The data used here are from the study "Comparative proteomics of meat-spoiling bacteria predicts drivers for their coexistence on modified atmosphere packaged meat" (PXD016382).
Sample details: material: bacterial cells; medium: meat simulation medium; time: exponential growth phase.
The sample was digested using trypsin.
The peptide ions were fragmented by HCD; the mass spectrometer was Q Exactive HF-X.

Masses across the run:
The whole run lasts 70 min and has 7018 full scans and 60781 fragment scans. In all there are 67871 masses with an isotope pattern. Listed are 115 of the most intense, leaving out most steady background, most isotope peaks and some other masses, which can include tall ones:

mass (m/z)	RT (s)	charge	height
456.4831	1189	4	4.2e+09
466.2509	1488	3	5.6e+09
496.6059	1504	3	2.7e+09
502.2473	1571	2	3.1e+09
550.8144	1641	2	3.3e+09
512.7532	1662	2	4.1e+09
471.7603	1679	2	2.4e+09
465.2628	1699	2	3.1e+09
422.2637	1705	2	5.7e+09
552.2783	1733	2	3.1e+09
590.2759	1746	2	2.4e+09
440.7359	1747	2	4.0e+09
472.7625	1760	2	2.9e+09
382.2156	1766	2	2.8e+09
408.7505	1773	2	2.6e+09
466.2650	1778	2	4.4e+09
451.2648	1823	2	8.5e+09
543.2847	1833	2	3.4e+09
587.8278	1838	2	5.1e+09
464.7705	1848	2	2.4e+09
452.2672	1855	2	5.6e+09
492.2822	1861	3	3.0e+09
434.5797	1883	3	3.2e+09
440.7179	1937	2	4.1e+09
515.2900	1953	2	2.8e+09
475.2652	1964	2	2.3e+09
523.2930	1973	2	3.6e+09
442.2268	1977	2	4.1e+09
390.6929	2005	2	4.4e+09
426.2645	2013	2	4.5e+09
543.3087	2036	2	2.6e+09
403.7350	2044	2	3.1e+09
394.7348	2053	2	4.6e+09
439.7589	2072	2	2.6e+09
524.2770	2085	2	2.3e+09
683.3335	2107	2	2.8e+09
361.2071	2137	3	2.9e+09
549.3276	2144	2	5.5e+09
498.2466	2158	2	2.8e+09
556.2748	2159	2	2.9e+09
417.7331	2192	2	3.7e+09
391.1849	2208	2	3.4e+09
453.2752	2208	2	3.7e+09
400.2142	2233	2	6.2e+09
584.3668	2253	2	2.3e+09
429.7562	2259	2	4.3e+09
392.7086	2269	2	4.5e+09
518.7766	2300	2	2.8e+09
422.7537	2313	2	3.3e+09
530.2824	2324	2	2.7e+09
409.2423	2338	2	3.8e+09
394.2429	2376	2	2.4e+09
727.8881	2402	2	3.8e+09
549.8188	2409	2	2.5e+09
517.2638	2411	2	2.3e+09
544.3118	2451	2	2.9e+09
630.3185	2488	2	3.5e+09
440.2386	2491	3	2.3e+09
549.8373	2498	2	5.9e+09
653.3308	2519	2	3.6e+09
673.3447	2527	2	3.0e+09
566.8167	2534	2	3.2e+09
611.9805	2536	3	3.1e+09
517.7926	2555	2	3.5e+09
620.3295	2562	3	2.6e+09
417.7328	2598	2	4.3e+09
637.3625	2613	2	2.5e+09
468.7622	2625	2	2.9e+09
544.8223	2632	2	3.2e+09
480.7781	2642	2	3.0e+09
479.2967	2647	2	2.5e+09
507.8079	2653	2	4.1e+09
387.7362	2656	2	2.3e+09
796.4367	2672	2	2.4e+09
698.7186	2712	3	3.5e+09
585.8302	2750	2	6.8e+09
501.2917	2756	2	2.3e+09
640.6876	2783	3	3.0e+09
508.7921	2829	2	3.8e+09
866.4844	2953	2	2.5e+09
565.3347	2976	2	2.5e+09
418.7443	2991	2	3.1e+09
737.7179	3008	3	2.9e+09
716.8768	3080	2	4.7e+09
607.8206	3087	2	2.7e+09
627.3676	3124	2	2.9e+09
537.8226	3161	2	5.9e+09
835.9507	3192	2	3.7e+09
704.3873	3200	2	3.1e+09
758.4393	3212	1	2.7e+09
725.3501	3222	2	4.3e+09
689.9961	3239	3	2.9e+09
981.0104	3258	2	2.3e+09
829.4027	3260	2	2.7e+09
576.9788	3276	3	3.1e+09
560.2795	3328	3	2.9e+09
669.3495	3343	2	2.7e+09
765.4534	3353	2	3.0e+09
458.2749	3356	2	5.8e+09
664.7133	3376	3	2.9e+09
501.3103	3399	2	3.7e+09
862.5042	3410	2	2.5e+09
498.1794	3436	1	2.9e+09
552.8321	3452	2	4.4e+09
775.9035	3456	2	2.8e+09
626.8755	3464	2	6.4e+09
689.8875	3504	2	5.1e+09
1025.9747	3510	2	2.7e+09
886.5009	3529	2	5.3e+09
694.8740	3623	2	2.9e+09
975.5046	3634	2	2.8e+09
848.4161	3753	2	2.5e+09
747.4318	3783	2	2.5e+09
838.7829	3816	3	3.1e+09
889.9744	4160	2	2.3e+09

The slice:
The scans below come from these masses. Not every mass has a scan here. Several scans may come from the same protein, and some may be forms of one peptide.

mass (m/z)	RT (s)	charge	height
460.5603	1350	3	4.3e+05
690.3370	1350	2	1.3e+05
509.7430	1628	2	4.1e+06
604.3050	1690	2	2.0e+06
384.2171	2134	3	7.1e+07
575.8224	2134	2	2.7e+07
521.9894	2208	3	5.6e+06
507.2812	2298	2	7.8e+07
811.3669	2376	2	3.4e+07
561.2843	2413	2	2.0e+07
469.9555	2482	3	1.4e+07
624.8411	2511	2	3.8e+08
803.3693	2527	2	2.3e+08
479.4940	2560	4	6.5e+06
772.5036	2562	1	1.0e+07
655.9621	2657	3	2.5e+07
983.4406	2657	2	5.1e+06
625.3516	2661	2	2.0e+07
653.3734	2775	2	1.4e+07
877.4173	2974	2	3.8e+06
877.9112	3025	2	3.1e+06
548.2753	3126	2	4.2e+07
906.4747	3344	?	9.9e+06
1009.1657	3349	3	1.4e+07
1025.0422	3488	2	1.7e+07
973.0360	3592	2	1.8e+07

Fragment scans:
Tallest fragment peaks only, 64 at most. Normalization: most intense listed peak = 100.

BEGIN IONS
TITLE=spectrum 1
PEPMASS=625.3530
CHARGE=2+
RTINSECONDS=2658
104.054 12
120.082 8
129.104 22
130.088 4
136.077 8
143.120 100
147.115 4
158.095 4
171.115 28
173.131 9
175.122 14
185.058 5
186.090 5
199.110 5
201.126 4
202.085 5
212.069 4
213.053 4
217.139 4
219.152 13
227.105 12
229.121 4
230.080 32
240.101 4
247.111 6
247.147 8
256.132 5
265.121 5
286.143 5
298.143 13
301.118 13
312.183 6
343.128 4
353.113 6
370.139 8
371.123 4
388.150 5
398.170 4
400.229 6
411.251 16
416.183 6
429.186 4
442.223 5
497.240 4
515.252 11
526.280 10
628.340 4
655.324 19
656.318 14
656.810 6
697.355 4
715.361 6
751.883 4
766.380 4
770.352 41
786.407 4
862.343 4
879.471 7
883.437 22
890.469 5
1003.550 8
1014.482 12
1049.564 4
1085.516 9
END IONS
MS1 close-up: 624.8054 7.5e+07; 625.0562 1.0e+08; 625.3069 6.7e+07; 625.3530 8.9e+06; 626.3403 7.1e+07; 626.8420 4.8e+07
Peptide: FVIDTTGQQLK
Confidence: probable
From: Tagatose-6-phosphate kinase (pfkB, A0AB35FZ10)
Interpreted peaks: Imm-F at 120.08, y1-H2O at 129.10, y1-NH3 at 130.09, y1 at 147.12, a2 at 219.15, b2 at 247.15, y8 at 890.47, y9 at 1003.55

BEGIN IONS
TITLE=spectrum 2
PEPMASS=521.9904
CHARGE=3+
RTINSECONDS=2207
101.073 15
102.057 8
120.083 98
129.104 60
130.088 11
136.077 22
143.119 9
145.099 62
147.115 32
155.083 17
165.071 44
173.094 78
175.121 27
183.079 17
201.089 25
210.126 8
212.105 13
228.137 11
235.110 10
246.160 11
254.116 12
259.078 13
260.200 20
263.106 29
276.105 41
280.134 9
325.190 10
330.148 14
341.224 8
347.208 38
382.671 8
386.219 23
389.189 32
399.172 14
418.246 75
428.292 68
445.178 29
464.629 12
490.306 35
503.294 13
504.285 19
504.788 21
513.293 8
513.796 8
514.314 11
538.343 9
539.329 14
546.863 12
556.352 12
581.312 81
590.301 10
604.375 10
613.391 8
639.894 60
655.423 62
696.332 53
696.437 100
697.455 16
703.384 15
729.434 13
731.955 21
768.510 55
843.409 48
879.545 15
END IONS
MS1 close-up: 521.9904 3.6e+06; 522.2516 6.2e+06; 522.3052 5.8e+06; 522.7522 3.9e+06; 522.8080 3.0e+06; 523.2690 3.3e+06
Peptide: TALADRPLLVKPNR
Confidence: secure
From: Tagatose-6-phosphate kinase (pfkB, A0AB35FZ10)
Interpreted peaks: a2 at 145.10, b2-H2O at 155.08, b2 at 173.09, y1 at 175.12, y3 at 386.22, y12(3+) at 464.63, y4 at 514.31, y9-NH3(2+) at 538.34, y9(2+) at 546.86, y10(2+) at 604.38, y5 at 613.39, y11(2+) at 639.89, y12(2+) at 696.44, y13(2+) at 731.96
Likely also present: M(+15.99)QIVQPALK, 2+, precursor 522.31. Ions: y1 at 147.12, y2 at 260.20, b2 at 276.11, b3 at 389.19, y4 at 428.29, y5 at 556.35, y6 at 655.42, y7 at 768.51

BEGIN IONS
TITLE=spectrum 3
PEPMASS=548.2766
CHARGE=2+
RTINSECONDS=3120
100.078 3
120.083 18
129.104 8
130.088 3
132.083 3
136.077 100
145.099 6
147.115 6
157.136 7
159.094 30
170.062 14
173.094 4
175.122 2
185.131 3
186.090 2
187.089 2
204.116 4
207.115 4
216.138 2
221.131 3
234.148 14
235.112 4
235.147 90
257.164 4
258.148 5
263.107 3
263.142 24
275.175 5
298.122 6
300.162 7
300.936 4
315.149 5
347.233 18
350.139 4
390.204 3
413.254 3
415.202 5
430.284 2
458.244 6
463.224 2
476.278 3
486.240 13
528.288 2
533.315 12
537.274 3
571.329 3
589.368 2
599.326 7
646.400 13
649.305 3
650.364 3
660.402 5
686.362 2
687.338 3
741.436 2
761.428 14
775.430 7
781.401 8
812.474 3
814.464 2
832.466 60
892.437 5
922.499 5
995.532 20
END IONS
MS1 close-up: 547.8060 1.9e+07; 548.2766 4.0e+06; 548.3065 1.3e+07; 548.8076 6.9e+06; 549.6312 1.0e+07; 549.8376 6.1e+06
Peptide: WQMLFDQK
Confidence: secure
From: tRNA (guanine-N(7)-)-methyltransferase (trmB, A0AB35FWL5)
Interpreted peaks: Imm-F at 120.08, y1-H2O at 129.10, y1-NH3 at 130.09, y1 at 147.12, Imm-W at 159.09, y2-H2O at 257.16, y2-NH3 at 258.15, y2 at 275.18, b2-NH3 at 298.12, b2 at 315.15, y3 at 390.20, y4 at 537.27, y5 at 650.36, y6 at 781.40, y7-NH3 at 892.44
Likely also present: VYADLWLSK, 2+, precursor 547.81. Ions: y2 at 234.15, b2 at 263.14, y3 at 347.23, y4 at 533.32, y5 at 646.40, y6 at 761.43, y7 at 832.47, y8 at 995.53

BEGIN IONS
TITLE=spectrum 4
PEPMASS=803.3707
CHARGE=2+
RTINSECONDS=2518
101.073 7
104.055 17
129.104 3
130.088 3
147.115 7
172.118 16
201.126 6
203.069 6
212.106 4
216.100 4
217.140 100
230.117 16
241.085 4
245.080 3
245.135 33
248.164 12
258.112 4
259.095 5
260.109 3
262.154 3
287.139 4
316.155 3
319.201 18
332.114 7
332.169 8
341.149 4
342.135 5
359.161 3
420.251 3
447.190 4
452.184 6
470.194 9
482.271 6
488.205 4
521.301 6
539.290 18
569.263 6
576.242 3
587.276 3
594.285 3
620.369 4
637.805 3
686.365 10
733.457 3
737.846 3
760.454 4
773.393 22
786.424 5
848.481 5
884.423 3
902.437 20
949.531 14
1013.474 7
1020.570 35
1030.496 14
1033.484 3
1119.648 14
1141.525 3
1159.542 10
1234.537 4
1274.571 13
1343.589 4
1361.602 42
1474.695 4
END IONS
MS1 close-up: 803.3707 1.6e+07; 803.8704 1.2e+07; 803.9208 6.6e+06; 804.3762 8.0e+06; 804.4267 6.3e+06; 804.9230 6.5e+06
Peptide: MLSDEQESFGYATK
Confidence: secure
From: Thiol peroxidase (tpx, A0ABS7V264)
Interpreted peaks: Imm-Q at 101.07, Imm-M at 104.06, y1-H2O at 129.10, y1-NH3 at 130.09, y1 at 147.12, int(LS) at 201.13, int(SD) at 203.07, a2 at 217.14, int(EQ-CO) at 230.12, int(DE) at 245.08, b2 at 245.14, y2 at 248.16, int(EQ) at 258.11, int(LSD) at 316.16, y3 at 319.20, int(SDE) at 332.11, b3 at 332.17, y4 at 482.27, y5 at 539.29, b5 at 576.24, y6 at 686.37, y13(2+) at 737.85, y7 at 773.39, y8-H2O at 884.42, y8 at 902.44, y9-NH3 at 1013.47, y9 at 1030.50, y10-H2O at 1141.53, y10 at 1159.54, y11 at 1274.57, y12-H2O at 1343.59, y12 at 1361.60, y13 at 1474.70

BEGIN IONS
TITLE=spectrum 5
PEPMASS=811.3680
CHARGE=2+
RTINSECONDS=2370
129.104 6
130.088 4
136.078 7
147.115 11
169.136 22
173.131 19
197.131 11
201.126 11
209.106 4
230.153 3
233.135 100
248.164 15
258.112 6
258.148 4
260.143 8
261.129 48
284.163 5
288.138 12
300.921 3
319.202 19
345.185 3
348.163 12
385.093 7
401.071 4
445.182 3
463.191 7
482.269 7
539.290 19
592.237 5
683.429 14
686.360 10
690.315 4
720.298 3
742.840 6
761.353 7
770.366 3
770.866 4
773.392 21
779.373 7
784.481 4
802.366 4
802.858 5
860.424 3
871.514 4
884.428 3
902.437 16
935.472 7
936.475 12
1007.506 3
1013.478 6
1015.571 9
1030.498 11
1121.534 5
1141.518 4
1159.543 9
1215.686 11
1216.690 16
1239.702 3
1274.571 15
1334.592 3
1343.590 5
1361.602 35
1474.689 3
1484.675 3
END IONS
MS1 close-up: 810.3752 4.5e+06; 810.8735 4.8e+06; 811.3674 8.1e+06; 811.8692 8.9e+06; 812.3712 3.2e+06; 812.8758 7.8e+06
Against scan 4, the neutral mass is about 15.99 Da heavier. Recurring here: that scan's y6, y7, y8, y9, y10, y11, y12 and y13. Shifted by that mass: that scan's b2 to 261.13, b3 to 348.16, b5 to 592.24.
Peptide: M(+15.99)LSDEQESFGYATK
Confidence: secure
From: Thiol peroxidase (tpx, A0ABS7V264)
Interpreted peaks: y1-H2O at 129.10, y1-NH3 at 130.09, Imm-Y at 136.08, y1 at 147.12, int(LS-CO) at 173.13, b2-CH4SO at 197.13, int(LS) at 201.13, y2-H2O at 230.15, a2 at 233.14, y2 at 248.16, int(EQ) at 258.11, b2 at 261.13, b3-CH4SO at 284.16, y3 at 319.20, b3 at 348.16, b4-H2O at 445.18, b4 at 463.19, y4 at 482.27, y5 at 539.29, b5 at 592.24, y6 at 686.36, b6 at 720.30, y7 at 773.39, parent-H2O(2+) at 802.37, parent-NH3(2+) at 802.86, y8-H2O at 884.43, y8 at 902.44, y9-NH3 at 1013.48, y9 at 1030.50, y10 at 1159.54, y11 at 1274.57, y12-H2O at 1343.59, y12 at 1361.60, y13 at 1474.69

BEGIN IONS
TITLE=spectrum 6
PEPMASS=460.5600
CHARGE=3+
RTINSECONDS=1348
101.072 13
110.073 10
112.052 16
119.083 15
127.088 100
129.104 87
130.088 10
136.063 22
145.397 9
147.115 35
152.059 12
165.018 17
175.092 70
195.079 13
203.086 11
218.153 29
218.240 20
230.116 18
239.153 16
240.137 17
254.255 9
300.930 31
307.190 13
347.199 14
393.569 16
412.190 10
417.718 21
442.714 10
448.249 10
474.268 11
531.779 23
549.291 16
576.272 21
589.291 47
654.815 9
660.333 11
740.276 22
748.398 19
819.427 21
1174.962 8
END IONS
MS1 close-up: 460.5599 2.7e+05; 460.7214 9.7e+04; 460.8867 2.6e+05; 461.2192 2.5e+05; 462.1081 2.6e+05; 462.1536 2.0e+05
Peptide: AMDDKAAQTTEAK
Confidence: secure
From: ABC transporter permease (KIJ12_04520, A0A9Q3SXI3)
Interpreted peaks: Imm-Q at 101.07, y1-H2O at 129.10, y1-NH3 at 130.09, y1 at 147.12, a2 at 175.09, b2 at 203.09, y2 at 218.15, y3 at 347.20, y4 at 448.25, y9(2+) at 474.27, y10(2+) at 531.78, y5 at 549.29, y11(2+) at 589.29, y12(2+) at 654.82, y6-NH3 at 660.33, y7 at 748.40, y8 at 819.43

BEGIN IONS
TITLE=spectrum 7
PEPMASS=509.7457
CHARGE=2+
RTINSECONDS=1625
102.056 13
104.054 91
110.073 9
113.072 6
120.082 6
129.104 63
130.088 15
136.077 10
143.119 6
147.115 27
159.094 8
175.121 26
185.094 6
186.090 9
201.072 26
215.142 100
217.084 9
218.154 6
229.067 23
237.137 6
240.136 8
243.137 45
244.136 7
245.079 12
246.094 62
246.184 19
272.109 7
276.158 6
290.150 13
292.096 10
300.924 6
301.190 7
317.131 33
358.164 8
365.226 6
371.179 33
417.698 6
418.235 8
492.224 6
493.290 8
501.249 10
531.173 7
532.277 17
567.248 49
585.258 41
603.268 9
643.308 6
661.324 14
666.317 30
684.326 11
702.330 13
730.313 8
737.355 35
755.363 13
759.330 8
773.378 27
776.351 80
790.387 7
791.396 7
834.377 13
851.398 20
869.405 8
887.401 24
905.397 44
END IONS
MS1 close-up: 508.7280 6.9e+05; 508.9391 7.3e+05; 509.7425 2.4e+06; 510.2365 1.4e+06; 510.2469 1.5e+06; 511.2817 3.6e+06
Peptide: LEDENGDKV
Confidence: secure
From: Thiol peroxidase (tpx, A0ABS7V264)
Interpreted peaks: Imm-E at 102.06, a2 at 215.14, b2 at 243.14, y2 at 246.18, b3 at 358.16, y4 at 418.24, y5 at 532.28, y6-H2O at 643.31, y6 at 661.32, y7-NH3 at 759.33, y7 at 776.35, y8 at 905.40

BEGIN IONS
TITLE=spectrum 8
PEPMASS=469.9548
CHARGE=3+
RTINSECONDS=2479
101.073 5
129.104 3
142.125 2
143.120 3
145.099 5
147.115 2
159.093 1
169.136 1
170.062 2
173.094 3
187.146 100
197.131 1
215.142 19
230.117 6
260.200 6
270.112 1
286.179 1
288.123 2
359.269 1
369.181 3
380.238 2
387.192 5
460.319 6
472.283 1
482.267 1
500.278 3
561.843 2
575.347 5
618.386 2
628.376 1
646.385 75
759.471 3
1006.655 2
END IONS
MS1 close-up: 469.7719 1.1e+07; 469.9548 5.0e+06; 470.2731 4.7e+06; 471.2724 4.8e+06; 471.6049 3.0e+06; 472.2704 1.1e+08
Peptide: TIAKQDHQLILK
Confidence: favoured
Interpreted peaks: Imm-Q at 101.07, y1-H2O at 129.10, y1 at 147.12, y3(2+) at 187.15, b2-H2O at 197.13, b2 at 215.14, y2 at 260.20, b3 at 286.18, y9(2+) at 561.84

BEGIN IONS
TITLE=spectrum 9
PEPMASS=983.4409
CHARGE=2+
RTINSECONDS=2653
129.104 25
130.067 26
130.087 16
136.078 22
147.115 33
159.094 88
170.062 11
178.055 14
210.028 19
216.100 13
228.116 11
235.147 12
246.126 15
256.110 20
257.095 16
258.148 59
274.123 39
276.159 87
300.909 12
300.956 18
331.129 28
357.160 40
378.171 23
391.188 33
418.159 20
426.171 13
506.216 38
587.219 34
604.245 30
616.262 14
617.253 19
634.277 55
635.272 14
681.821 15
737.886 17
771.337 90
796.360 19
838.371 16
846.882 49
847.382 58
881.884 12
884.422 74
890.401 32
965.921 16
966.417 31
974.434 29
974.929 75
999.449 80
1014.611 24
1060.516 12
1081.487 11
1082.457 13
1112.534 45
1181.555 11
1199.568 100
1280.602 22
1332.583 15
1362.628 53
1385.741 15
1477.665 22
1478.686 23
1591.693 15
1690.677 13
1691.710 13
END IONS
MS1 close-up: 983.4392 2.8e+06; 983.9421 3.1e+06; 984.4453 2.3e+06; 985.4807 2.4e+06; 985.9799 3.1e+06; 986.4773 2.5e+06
Peptide: WSTNDYSLDLHQDDEK
Confidence: secure
From: tRNA (guanine-N(7)-)-methyltransferase (trmB, A0AB35FWL5)
Interpreted peaks: y1-H2O at 129.10, y1-NH3 at 130.09, Imm-Y at 136.08, y1 at 147.12, Imm-W at 159.09, int(TN) at 216.10, a2 at 246.13, b2-H2O at 256.11, y2-H2O at 258.15, b2 at 274.12, y2 at 276.16, int(TND) at 331.13, b3-H2O at 357.16, y3 at 391.19, int(STND) at 418.16, y4 at 506.22, b5-NH3 at 587.22, b5 at 604.25, y5-H2O at 616.26, y5-NH3 at 617.25, y5 at 634.28, y11(2+) at 681.82, y6 at 771.34, y13(2+) at 796.36, y14-NH3(2+) at 838.37, y14(2+) at 846.88, y14(2+) M+1 at 847.38, y15-NH3(2+) at 881.88, y7 at 884.42, y15(2+) at 890.40, parent-H2O(2+) at 974.43, parent-NH3(2+) at 974.93, y8 at 999.45, b9 at 1082.46, y9 at 1112.53, y10-H2O at 1181.56, y10 at 1199.57, y11 at 1362.63, y12 at 1477.67

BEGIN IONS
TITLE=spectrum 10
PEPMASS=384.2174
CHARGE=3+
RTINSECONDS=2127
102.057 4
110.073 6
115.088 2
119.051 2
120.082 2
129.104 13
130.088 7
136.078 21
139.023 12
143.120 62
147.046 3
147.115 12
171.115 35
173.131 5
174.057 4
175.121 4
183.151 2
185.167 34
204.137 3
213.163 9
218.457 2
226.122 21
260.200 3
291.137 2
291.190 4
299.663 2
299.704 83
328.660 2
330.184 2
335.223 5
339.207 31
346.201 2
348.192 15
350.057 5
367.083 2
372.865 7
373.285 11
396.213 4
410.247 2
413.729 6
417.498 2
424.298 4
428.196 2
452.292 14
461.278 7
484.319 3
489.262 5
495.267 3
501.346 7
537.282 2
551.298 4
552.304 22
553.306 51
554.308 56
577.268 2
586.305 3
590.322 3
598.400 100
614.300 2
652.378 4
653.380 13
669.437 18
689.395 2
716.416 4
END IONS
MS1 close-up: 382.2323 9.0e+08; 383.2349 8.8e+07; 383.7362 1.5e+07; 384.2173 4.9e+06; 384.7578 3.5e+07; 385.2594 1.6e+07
Peptide: NPIHVEIGSGK
Confidence: probable
From: tRNA (guanine-N(7)-)-methyltransferase (trmB, A0AB35FWL5)
Interpreted peaks: Imm-E at 102.06, Imm-H at 110.07, y1-H2O at 129.10, y1-NH3 at 130.09, y1 at 147.12, y2 at 204.14, y4-H2O at 330.18, y10(3+) at 346.20, y4 at 348.19, y8(2+) at 413.73, y5 at 461.28, y6 at 590.32, y7 at 689.40

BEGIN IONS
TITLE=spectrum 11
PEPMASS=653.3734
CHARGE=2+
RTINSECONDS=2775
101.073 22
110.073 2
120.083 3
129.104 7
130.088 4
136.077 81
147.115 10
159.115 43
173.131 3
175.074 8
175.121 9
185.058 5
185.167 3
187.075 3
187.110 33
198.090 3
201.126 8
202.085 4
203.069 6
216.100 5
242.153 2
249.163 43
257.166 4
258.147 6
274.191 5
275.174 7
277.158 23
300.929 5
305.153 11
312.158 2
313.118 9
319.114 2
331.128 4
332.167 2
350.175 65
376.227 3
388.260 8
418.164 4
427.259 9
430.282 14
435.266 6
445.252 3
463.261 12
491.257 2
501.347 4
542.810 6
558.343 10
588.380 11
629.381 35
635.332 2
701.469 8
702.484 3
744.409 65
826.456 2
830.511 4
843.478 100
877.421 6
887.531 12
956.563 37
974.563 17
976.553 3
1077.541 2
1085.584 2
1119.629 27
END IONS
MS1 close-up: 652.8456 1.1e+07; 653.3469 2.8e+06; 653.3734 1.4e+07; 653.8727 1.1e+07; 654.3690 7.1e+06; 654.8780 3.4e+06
Peptide: SVYIVDAQGVVR
Confidence: secure
From: Thiol peroxidase (tpx, A0ABS7V264)
Interpreted peaks: Imm-Q at 101.07, Imm-Y at 136.08, a2 at 159.12, y1 at 175.12, int(DA) at 187.08, b2 at 187.11, int(YI-CO) at 249.16, y2-NH3 at 257.17, y2 at 274.19, int(YI) at 277.16, b3-H2O at 332.17, b3 at 350.18, int(VYI) at 376.23, y4 at 430.28, a4 at 435.27, b4-H2O at 445.25, b4 at 463.26, int(YIVD) at 491.26, y5 at 558.34, y6 at 629.38, y7 at 744.41, y8-NH3 at 826.46, y8 at 843.48, y9 at 956.56, y10 at 1119.63
Likely also present: DSQSGELSLLQK, 2+, precursor 652.85. Ions: y1 at 147.12, b2 at 203.07, y2 at 275.17, b3 at 331.13, y3 at 388.26, b4 at 418.16, y4 at 501.35, y5 at 588.38, y6 at 701.47, y7 at 830.51, y8 at 887.53, y9 at 974.56

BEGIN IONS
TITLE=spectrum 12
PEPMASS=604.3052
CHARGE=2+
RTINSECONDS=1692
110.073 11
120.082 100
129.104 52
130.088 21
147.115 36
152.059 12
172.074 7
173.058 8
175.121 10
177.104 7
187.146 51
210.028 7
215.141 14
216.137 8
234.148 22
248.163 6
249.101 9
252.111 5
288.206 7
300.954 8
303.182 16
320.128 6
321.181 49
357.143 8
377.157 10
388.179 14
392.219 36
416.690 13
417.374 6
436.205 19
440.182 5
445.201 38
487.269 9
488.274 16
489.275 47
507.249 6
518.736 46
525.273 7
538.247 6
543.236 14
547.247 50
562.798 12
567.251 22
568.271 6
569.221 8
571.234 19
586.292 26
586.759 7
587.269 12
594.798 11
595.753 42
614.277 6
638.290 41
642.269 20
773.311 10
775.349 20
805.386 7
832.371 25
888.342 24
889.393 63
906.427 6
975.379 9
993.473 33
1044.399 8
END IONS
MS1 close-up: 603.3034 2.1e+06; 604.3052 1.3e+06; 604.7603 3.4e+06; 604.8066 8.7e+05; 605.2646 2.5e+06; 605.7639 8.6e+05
Peptide: TISTNSVSDQR
Confidence: secure
From: Thiol peroxidase (tpx, A0ABS7V264)
Interpreted peaks: y1 at 175.12, a2 at 187.15, b2 at 215.14, y2 at 303.18, y8-NH3(2+) at 445.20, b6-H2O at 586.29, b6-NH3 at 587.27, y7 at 805.39, y8 at 906.43, y9 at 993.47

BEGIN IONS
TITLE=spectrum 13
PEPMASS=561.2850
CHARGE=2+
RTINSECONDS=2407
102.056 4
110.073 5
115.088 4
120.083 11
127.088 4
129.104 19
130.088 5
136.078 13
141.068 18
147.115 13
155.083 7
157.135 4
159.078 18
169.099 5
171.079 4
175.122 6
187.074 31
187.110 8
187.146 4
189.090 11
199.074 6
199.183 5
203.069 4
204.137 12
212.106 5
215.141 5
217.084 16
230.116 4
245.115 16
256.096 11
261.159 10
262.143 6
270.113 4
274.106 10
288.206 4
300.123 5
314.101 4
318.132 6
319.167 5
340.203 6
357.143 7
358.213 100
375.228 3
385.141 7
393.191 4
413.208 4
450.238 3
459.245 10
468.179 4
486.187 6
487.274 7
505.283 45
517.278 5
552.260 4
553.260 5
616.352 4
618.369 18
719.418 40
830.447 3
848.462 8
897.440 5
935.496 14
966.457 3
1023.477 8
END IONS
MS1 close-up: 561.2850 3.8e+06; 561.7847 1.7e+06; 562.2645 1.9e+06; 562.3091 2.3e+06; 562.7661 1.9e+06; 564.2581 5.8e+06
Peptide: ADSETIFPGGK
Confidence: secure
From: Tagatose-6-phosphate kinase (pfkB, A0AB35FZ10)
Interpreted peaks: Imm-E at 102.06, Imm-F at 120.08, int(PG-CO) at 127.09, y1-H2O at 129.10, y1-NH3 at 130.09, y1 at 147.12, int(PG) at 155.08, a2 at 159.08, b2 at 187.07, y2-NH3 at 187.11, int(TI-CO) at 187.15, int(SE-CO) at 189.09, int(SE-H2O) at 199.07, int(DS) at 203.07, y2 at 204.14, int(PGG) at 212.11, int(TI) at 215.14, int(SE) at 217.08, b3-H2O at 256.10, y3 at 261.16, b3 at 274.11, int(SET-H2O) at 300.12, int(SET) at 318.13, y4-H2O at 340.20, y4 at 358.21, b4-H2O at 385.14, y9-H2O(2+) at 459.25, b5-H2O at 486.19, y5 at 505.28, y6 at 618.37, y7 at 719.42, y8-H2O at 830.45, y8 at 848.46, y9 at 935.50

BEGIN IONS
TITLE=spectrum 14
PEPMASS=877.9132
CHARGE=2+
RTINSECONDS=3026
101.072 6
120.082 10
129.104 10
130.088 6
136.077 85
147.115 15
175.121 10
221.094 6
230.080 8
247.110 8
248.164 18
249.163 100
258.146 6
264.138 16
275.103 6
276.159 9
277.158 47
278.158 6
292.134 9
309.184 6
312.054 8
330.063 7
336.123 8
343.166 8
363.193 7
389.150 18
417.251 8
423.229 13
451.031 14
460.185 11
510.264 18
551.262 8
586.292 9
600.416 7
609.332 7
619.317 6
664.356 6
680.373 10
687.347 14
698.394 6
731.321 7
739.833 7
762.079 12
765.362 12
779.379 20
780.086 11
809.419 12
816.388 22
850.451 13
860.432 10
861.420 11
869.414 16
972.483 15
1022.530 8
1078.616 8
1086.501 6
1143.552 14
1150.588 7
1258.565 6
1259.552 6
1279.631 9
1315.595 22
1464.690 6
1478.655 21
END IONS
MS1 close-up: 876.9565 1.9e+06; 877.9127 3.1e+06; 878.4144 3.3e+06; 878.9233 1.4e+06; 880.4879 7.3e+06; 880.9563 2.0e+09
Peptide: YIYGN(+0.98)GNGVETYFEK
Confidence: probable
From: tRNA (guanine-N(7)-)-methyltransferase (trmB, A0AB35FWL5)
Interpreted peaks: Imm-F at 120.08, y1-H2O at 129.10, y1-NH3 at 130.09, Imm-Y at 136.08, y1 at 147.12, int(YG) at 221.09, int(GN(+0.98)G) at 230.08, a2 at 249.16, y2-H2O at 258.15, y2 at 276.16, b2 at 277.16, int(YGN(+0.98)) at 336.12, y3 at 423.23, y4 at 586.29, y5 at 687.35, y13-NH3(2+) at 731.32, y13(2+) at 739.83, y6 at 816.39, y8 at 972.48, y10 at 1143.55, y11 at 1258.57, y12 at 1315.60, y13 at 1478.66

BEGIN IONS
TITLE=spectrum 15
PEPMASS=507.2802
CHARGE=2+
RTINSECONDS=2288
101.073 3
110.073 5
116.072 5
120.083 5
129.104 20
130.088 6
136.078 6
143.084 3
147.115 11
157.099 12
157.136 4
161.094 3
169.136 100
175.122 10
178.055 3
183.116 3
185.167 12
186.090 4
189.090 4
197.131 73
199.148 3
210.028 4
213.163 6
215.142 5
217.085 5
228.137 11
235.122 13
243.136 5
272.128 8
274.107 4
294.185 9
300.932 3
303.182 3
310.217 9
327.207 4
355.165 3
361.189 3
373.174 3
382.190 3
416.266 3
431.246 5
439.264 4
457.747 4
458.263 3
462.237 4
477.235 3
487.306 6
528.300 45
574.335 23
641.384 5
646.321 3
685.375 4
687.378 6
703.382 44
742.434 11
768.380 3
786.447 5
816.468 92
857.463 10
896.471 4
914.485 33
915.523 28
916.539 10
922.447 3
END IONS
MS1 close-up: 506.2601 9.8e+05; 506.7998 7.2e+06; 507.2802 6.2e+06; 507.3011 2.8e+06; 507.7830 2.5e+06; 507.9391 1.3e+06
Peptide: VGDTLPHFK
Confidence: secure
From: Thiol peroxidase (tpx, A0ABS7V264)
Interpreted peaks: Imm-H at 110.07, Imm-F at 120.08, a2 at 129.10, y1-NH3 at 130.09, y1 at 147.12, b2 at 157.10, b3 at 272.13, int(GDT) at 274.11, y2 at 294.19, b4-H2O at 355.17, b4 at 373.17, int(PHF) at 382.19, y3 at 431.25, y8(2+) at 457.75, y4 at 528.30, y5 at 641.38, y6 at 742.43, y7 at 857.46, y8-H2O at 896.47, y8 at 914.49
Likely also present: PVIESAIQR, 2+, precursor 506.80. Ions: y1 at 175.12, b2 at 197.13, y2 at 303.18, b3 at 310.22, y3 at 416.27, b4 at 439.26, y4 at 487.31, y5 at 574.34, y6 at 703.38, y7 at 816.47

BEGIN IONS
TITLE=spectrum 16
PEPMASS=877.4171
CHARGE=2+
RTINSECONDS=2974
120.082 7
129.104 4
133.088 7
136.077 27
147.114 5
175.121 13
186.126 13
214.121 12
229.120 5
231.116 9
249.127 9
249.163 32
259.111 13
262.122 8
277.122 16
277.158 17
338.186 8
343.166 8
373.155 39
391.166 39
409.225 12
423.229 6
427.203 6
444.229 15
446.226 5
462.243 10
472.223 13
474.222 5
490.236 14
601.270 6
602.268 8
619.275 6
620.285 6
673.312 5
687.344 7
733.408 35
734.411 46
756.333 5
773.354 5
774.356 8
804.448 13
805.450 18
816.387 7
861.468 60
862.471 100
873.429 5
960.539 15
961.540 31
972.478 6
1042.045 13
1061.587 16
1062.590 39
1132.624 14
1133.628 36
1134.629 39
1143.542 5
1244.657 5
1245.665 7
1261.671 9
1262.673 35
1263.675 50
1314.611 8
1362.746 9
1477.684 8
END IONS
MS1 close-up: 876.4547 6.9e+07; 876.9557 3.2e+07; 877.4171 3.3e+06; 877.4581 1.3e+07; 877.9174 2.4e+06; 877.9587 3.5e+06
Relative to scan 14, the neutral mass is about 0.99 Da lighter. The peaks in common include that scan's b2, y1, y3, y5, y6, y8 and y10. Shifted by that mass: scan 14's y12 to 1314.61, y13 to 1477.68.
Peptide: YIYGNGNGVETYFEK
Confidence: probable
From: tRNA (guanine-N(7)-)-methyltransferase (trmB, A0AB35FWL5)
Interpreted peaks: Imm-F at 120.08, y1-H2O at 129.10, Imm-Y at 136.08, y1 at 147.11, a2 at 249.16, b2 at 277.16, y3 at 423.23, y5 at 687.34, y6 at 816.39, y8 at 972.48, y10 at 1143.54, y12 at 1314.61, y13 at 1477.68
Likely also present: EFNVEATVGAPQVAYR, 2+, precursor 875.95. Ions: y1 at 175.12, b2 at 277.12, y2 at 338.19, b3 at 391.17, y3 at 409.23, b4 at 490.24, b5 at 619.28, y6 at 733.41, y7 at 804.45, y8 at 861.47, y9 at 960.54, y10 at 1061.59, y11 at 1132.62, y12 at 1261.67

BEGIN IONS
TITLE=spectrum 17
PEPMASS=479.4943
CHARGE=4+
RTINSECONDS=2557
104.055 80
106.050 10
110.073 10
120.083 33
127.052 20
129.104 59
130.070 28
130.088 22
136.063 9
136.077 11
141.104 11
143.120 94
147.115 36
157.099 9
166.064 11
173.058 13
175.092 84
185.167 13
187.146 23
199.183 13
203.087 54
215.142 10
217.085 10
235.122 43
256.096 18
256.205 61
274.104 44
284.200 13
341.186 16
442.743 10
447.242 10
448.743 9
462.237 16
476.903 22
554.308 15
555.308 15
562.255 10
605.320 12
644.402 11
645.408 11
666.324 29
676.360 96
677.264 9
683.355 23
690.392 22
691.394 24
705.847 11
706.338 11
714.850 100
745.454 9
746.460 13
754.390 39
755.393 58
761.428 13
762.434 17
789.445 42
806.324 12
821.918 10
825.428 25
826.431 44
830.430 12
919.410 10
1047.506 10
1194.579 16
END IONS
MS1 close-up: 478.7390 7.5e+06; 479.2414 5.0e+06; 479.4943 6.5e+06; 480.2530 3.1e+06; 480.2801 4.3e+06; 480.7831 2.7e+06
Peptide: VGDTLPHFKLEDENGDK selected as M+1
Confidence: secure
From: Thiol peroxidase (tpx, A0ABS7V264)
Interpreted peaks: Imm-H at 110.07, Imm-F at 120.08, a2 at 129.10, y1-NH3 at 130.09, y1 at 147.12, b2 at 157.10, int(GDT-H2O) at 256.10, int(GDT) at 274.10, y12(3+) at 476.90, y5 at 562.26, y11(2+) at 666.32, y12-H2O(2+) at 705.85, y12-NH3(2+) at 706.34, y12(2+) at 714.85, y7 at 806.32, y14(2+) at 821.92, y8 at 919.41, y9 at 1047.51, y10 at 1194.58

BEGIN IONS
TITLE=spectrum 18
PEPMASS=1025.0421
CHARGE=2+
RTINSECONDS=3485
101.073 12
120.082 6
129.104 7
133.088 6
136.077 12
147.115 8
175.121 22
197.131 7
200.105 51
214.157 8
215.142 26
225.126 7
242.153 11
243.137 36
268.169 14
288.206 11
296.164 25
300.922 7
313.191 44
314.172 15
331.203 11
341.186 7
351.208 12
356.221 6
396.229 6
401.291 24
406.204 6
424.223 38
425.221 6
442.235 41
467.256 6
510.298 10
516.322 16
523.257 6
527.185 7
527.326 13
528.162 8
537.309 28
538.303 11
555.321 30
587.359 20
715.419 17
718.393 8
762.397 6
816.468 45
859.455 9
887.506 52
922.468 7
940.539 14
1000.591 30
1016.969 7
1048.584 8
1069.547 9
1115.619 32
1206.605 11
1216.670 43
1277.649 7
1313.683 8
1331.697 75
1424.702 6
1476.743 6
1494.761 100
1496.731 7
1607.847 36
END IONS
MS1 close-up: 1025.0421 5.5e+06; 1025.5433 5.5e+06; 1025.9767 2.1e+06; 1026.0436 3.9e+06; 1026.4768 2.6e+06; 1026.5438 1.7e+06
Peptide: ELAQLYDTDLATQADLLR
Confidence: secure
From: Tagatose-6-phosphate kinase (pfkB, A0AB35FZ10)
Interpreted peaks: Imm-Q at 101.07, Imm-Y at 136.08, y1 at 175.12, int(AQ) at 200.11, int(QL-CO) at 214.16, a2 at 215.14, b2-H2O at 225.13, int(QL) at 242.15, b2 at 243.14, y2 at 288.21, b3-H2O at 296.16, int(LAQ) at 313.19, b3 at 314.17, y3 at 401.29, b4-H2O at 424.22, b4 at 442.24, y4 at 516.32, a5 at 527.33, b5-H2O at 537.31, b5 at 555.32, y5 at 587.36, y6 at 715.42, b6 at 718.39, y7 at 816.47, y15-H2O(2+) at 859.46, y8 at 887.51, y9 at 1000.59, y10 at 1115.62, y11 at 1216.67, y12-H2O at 1313.68, y12 at 1331.70, y13-H2O at 1476.74, y13 at 1494.76, y14 at 1607.85

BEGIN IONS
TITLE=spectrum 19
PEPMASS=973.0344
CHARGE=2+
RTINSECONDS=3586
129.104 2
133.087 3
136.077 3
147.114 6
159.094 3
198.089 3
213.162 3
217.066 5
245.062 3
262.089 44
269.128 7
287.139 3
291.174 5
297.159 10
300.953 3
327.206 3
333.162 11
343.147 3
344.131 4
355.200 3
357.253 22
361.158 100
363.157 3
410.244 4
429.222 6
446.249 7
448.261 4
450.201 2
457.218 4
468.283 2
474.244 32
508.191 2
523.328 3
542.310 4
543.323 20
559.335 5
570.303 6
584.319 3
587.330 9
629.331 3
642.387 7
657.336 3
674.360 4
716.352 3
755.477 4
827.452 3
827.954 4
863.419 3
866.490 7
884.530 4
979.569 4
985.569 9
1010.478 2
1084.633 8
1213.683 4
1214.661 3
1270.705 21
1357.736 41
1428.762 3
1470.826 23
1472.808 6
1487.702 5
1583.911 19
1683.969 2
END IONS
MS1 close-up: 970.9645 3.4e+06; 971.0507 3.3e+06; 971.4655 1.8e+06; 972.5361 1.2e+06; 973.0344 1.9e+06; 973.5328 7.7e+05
Peptide: no peptide assigned

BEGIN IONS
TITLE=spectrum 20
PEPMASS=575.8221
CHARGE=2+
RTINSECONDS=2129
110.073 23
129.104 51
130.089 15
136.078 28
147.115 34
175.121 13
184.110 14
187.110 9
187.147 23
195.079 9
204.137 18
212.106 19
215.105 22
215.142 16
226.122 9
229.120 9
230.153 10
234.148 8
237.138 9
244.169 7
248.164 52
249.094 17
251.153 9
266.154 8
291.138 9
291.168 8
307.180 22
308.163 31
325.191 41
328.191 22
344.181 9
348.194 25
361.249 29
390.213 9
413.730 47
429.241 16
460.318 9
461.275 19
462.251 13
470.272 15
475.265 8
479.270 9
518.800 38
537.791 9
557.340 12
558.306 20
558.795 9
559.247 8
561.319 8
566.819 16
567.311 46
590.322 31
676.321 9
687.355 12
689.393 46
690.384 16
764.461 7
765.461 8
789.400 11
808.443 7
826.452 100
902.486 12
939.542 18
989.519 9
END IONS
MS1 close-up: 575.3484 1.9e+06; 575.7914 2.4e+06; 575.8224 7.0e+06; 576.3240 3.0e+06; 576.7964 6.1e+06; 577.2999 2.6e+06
Same neutral mass as scan 10, at another charge and at about the same time. The peaks in common include scan 10's y1, y2, y4, y5, y6, y7 and y8(2+).
Peptide: NPIHVEIGSGK
Confidence: secure
From: tRNA (guanine-N(7)-)-methyltransferase (trmB, A0AB35FWL5)
Interpreted peaks: Imm-H at 110.07, y1-H2O at 129.10, y1-NH3 at 130.09, y1 at 147.12, a2 at 184.11, y2-NH3 at 187.11, b2-NH3 at 195.08, y2 at 204.14, b2 at 212.11, int(VE) at 229.12, int(HV) at 237.14, int(IH) at 251.15, y3 at 291.17, b3-H2O at 307.18, b3-NH3 at 308.16, b3 at 325.19, y4 at 348.19, y8(2+) at 413.73, y5 at 461.28, b4 at 462.25, y9(2+) at 470.27, int(IHVE) at 479.27, y10(2+) at 518.80, b5 at 561.32, parent-H2O(2+) at 566.82, parent-NH3(2+) at 567.31, y6 at 590.32, y7 at 689.39, y8-H2O at 808.44, y8 at 826.45, y9 at 939.54

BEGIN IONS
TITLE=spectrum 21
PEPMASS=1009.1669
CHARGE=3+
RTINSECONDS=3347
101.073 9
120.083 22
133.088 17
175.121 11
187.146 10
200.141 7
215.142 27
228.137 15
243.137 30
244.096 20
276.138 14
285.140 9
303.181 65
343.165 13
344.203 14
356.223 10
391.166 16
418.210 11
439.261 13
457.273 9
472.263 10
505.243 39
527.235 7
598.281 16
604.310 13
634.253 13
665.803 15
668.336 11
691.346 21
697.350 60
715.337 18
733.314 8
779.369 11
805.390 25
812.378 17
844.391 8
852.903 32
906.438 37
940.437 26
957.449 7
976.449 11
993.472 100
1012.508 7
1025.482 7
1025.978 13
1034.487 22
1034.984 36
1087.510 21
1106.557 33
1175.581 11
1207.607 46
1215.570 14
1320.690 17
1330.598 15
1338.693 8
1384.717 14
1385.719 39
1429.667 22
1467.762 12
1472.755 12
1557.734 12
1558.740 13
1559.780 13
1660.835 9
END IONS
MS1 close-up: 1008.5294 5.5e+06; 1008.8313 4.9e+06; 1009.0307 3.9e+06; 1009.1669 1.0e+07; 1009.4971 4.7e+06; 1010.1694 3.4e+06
Peptide: HFNQAVDQFQDVQFLTISTNSVSDQR selected as M+1
Confidence: secure
From: Thiol peroxidase (tpx, A0ABS7V264)
Interpreted peaks: Imm-Q at 101.07, Imm-F at 120.08, y1 at 175.12, int(LT-CO) at 187.15, int(VQ-CO) at 200.14, int(LT) at 215.14, int(VQ) at 228.14, int(DQ) at 244.10, int(QF) at 276.14, b2 at 285.14, y2 at 303.18, int(VDQ) at 343.17, int(DQF) at 391.17, y3 at 418.21, y4 at 505.24, b5 at 598.28, y5 at 604.31, b11(2+) at 665.80, y6 at 691.35, b6 at 697.35, b12(2+) at 715.34, b13(2+) at 779.37, y7 at 805.39, b7 at 812.38, b14-NH3(2+) at 844.39, b14(2+) at 852.90, y8 at 906.44, b8 at 940.44, y9-NH3 at 976.45, y9 at 993.47, b9 at 1087.51, y10 at 1106.56, y11 at 1207.61, b10 at 1215.57, y12 at 1320.69, b11 at 1330.60, b12 at 1429.67, y13 at 1467.76, b13 at 1557.73, b13 M+1 at 1558.74

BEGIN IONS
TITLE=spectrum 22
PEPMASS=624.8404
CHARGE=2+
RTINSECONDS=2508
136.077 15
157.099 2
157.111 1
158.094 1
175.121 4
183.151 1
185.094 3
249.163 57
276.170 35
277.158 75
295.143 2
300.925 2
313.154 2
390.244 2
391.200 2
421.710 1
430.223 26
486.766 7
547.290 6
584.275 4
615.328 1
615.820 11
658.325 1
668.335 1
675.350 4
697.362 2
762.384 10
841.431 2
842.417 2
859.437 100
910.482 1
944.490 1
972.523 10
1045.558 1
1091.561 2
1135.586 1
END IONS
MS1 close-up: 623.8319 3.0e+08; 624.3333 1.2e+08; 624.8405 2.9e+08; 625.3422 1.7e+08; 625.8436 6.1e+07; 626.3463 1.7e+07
Peptide: LYIPSQGVDTR
Confidence: secure
From: Thiol peroxidase (tpx, A0ABS7V264)
Interpreted peaks: Imm-Y at 136.08, int(GV) at 157.10, y1-H2O at 157.11, y1-NH3 at 158.09, y1 at 175.12, int(PS) at 185.09, a2 at 249.16, y2 at 276.17, b2 at 277.16, int(PSQ-H2O) at 295.14, int(PSQ) at 313.15, b3 at 390.24, y3 at 391.20, y8-NH3(2+) at 421.71, y8(2+) at 430.22, y9(2+) at 486.77, y5 at 547.29, int(PSQGVD) at 584.28, y6-NH3 at 658.33, y6 at 675.35, y7 at 762.38, y8-H2O at 841.43, y8-NH3 at 842.42, y8 at 859.44, y9 at 972.52, y10 at 1135.59

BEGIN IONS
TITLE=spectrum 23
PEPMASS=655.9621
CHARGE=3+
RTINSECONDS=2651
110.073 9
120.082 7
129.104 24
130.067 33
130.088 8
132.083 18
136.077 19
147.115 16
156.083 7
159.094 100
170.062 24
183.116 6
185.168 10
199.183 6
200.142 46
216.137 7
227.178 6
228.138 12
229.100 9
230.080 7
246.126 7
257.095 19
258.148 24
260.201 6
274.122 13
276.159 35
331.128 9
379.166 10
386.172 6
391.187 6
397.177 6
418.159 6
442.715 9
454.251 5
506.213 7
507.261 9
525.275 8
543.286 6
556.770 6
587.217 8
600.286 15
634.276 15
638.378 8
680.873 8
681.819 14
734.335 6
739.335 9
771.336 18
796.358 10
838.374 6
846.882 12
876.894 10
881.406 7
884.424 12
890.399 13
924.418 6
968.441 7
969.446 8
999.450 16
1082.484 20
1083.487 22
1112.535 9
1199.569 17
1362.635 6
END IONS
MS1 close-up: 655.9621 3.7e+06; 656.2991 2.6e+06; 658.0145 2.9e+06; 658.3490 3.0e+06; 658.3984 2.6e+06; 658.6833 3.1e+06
Same neutral mass as scan 9, in a different charge state and at about the same time. Recurring here: scan 9's y8, y9, y10, y11, y11(2+), y13(2+), y14(2+) and y15(2+).
Peptide: WSTNDYSLDLHQDDEK
Confidence: secure
From: tRNA (guanine-N(7)-)-methyltransferase (trmB, A0AB35FWL5)
Interpreted peaks: Imm-H at 110.07, y1-H2O at 129.10, y1-NH3 at 130.09, Imm-Y at 136.08, y1 at 147.12, Imm-W at 159.09, int(ND) at 230.08, a2 at 246.13, y2-H2O at 258.15, b2 at 274.12, y2 at 276.16, int(TND) at 331.13, y6(2+) at 386.17, y3 at 391.19, int(STND) at 418.16, y7(2+) at 442.72, y4 at 506.21, y9(2+) at 556.77, b5-NH3 at 587.22, y10(2+) at 600.29, y5 at 634.28, y11(2+) at 681.82, y12(2+) at 739.34, y6 at 771.34, y13(2+) at 796.36, y14-NH3(2+) at 838.37, y14(2+) at 846.88, y7 at 884.42, y15(2+) at 890.40, y8 at 999.45, y9 at 1112.54, y10 at 1199.57, y11 at 1362.64

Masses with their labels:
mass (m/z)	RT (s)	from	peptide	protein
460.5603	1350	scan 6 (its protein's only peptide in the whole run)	AMDDKAAQTTEAK	ABC transporter permease (A0A9Q3SXI3) (rests on one peptide)
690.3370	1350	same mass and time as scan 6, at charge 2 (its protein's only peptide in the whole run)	AMDDKAAQTTEAK	ABC transporter permease (A0A9Q3SXI3) (rests on one peptide)
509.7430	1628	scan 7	LEDENGDKV	tpx
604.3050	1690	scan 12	TISTNSVSDQR	tpx
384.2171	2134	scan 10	NPIHVEIGSGK	trmB
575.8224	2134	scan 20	NPIHVEIGSGK	trmB
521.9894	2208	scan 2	TALADRPLLVKPNR	pfkB
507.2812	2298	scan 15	VGDTLPHFK	tpx
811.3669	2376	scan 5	M(+15.99)LSDEQESFGYATK	tpx
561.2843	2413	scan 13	ADSETIFPGGK	pfkB
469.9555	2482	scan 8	TIAKQDHQLILK (uncertain)	-
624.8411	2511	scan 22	LYIPSQGVDTR	tpx
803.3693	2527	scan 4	MLSDEQESFGYATK	tpx
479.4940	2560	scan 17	VGDTLPHFKLEDENGDK selected as M+1	tpx
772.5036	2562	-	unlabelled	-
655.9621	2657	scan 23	WSTNDYSLDLHQDDEK	trmB
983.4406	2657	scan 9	WSTNDYSLDLHQDDEK	trmB
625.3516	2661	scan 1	FVIDTTGQQLK	pfkB
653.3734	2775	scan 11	SVYIVDAQGVVR	tpx
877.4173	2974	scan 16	YIYGNGNGVETYFEK	trmB
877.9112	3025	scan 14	YIYGN(+0.98)GNGVETYFEK	trmB
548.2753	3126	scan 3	WQMLFDQK	trmB
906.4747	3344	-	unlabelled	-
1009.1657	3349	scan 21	HFNQAVDQFQDVQFLTISTNSVSDQR selected as M+1	tpx
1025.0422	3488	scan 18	ELAQLYDTDLATQADLLR	pfkB
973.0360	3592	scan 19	unlabelled	-

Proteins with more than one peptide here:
- Scans 1, 2, 13 and 18: 4 peptides of Tagatose-6-phosphate kinase (pfkB, A0AB35FZ10). These scans cover residues 28-38, 158-182 and 184-201 of its 303 residues.
- Scans 3, 9, 10, 14, 16, 20 and 23: 4 peptides of tRNA (guanine-N(7)-)-methyltransferase (trmB, A0AB35FWL5). These scans cover residues 33-51, 96-110 and 177-192 of its 219 residues.
- Scans 4, 5, 7, 11, 12, 15, 17, 21 and 22: 8 peptides of Thiol peroxidase (tpx, A0ABS7V264). These scans cover residues 19-36, 65-90 and 103-139 of its 165 residues.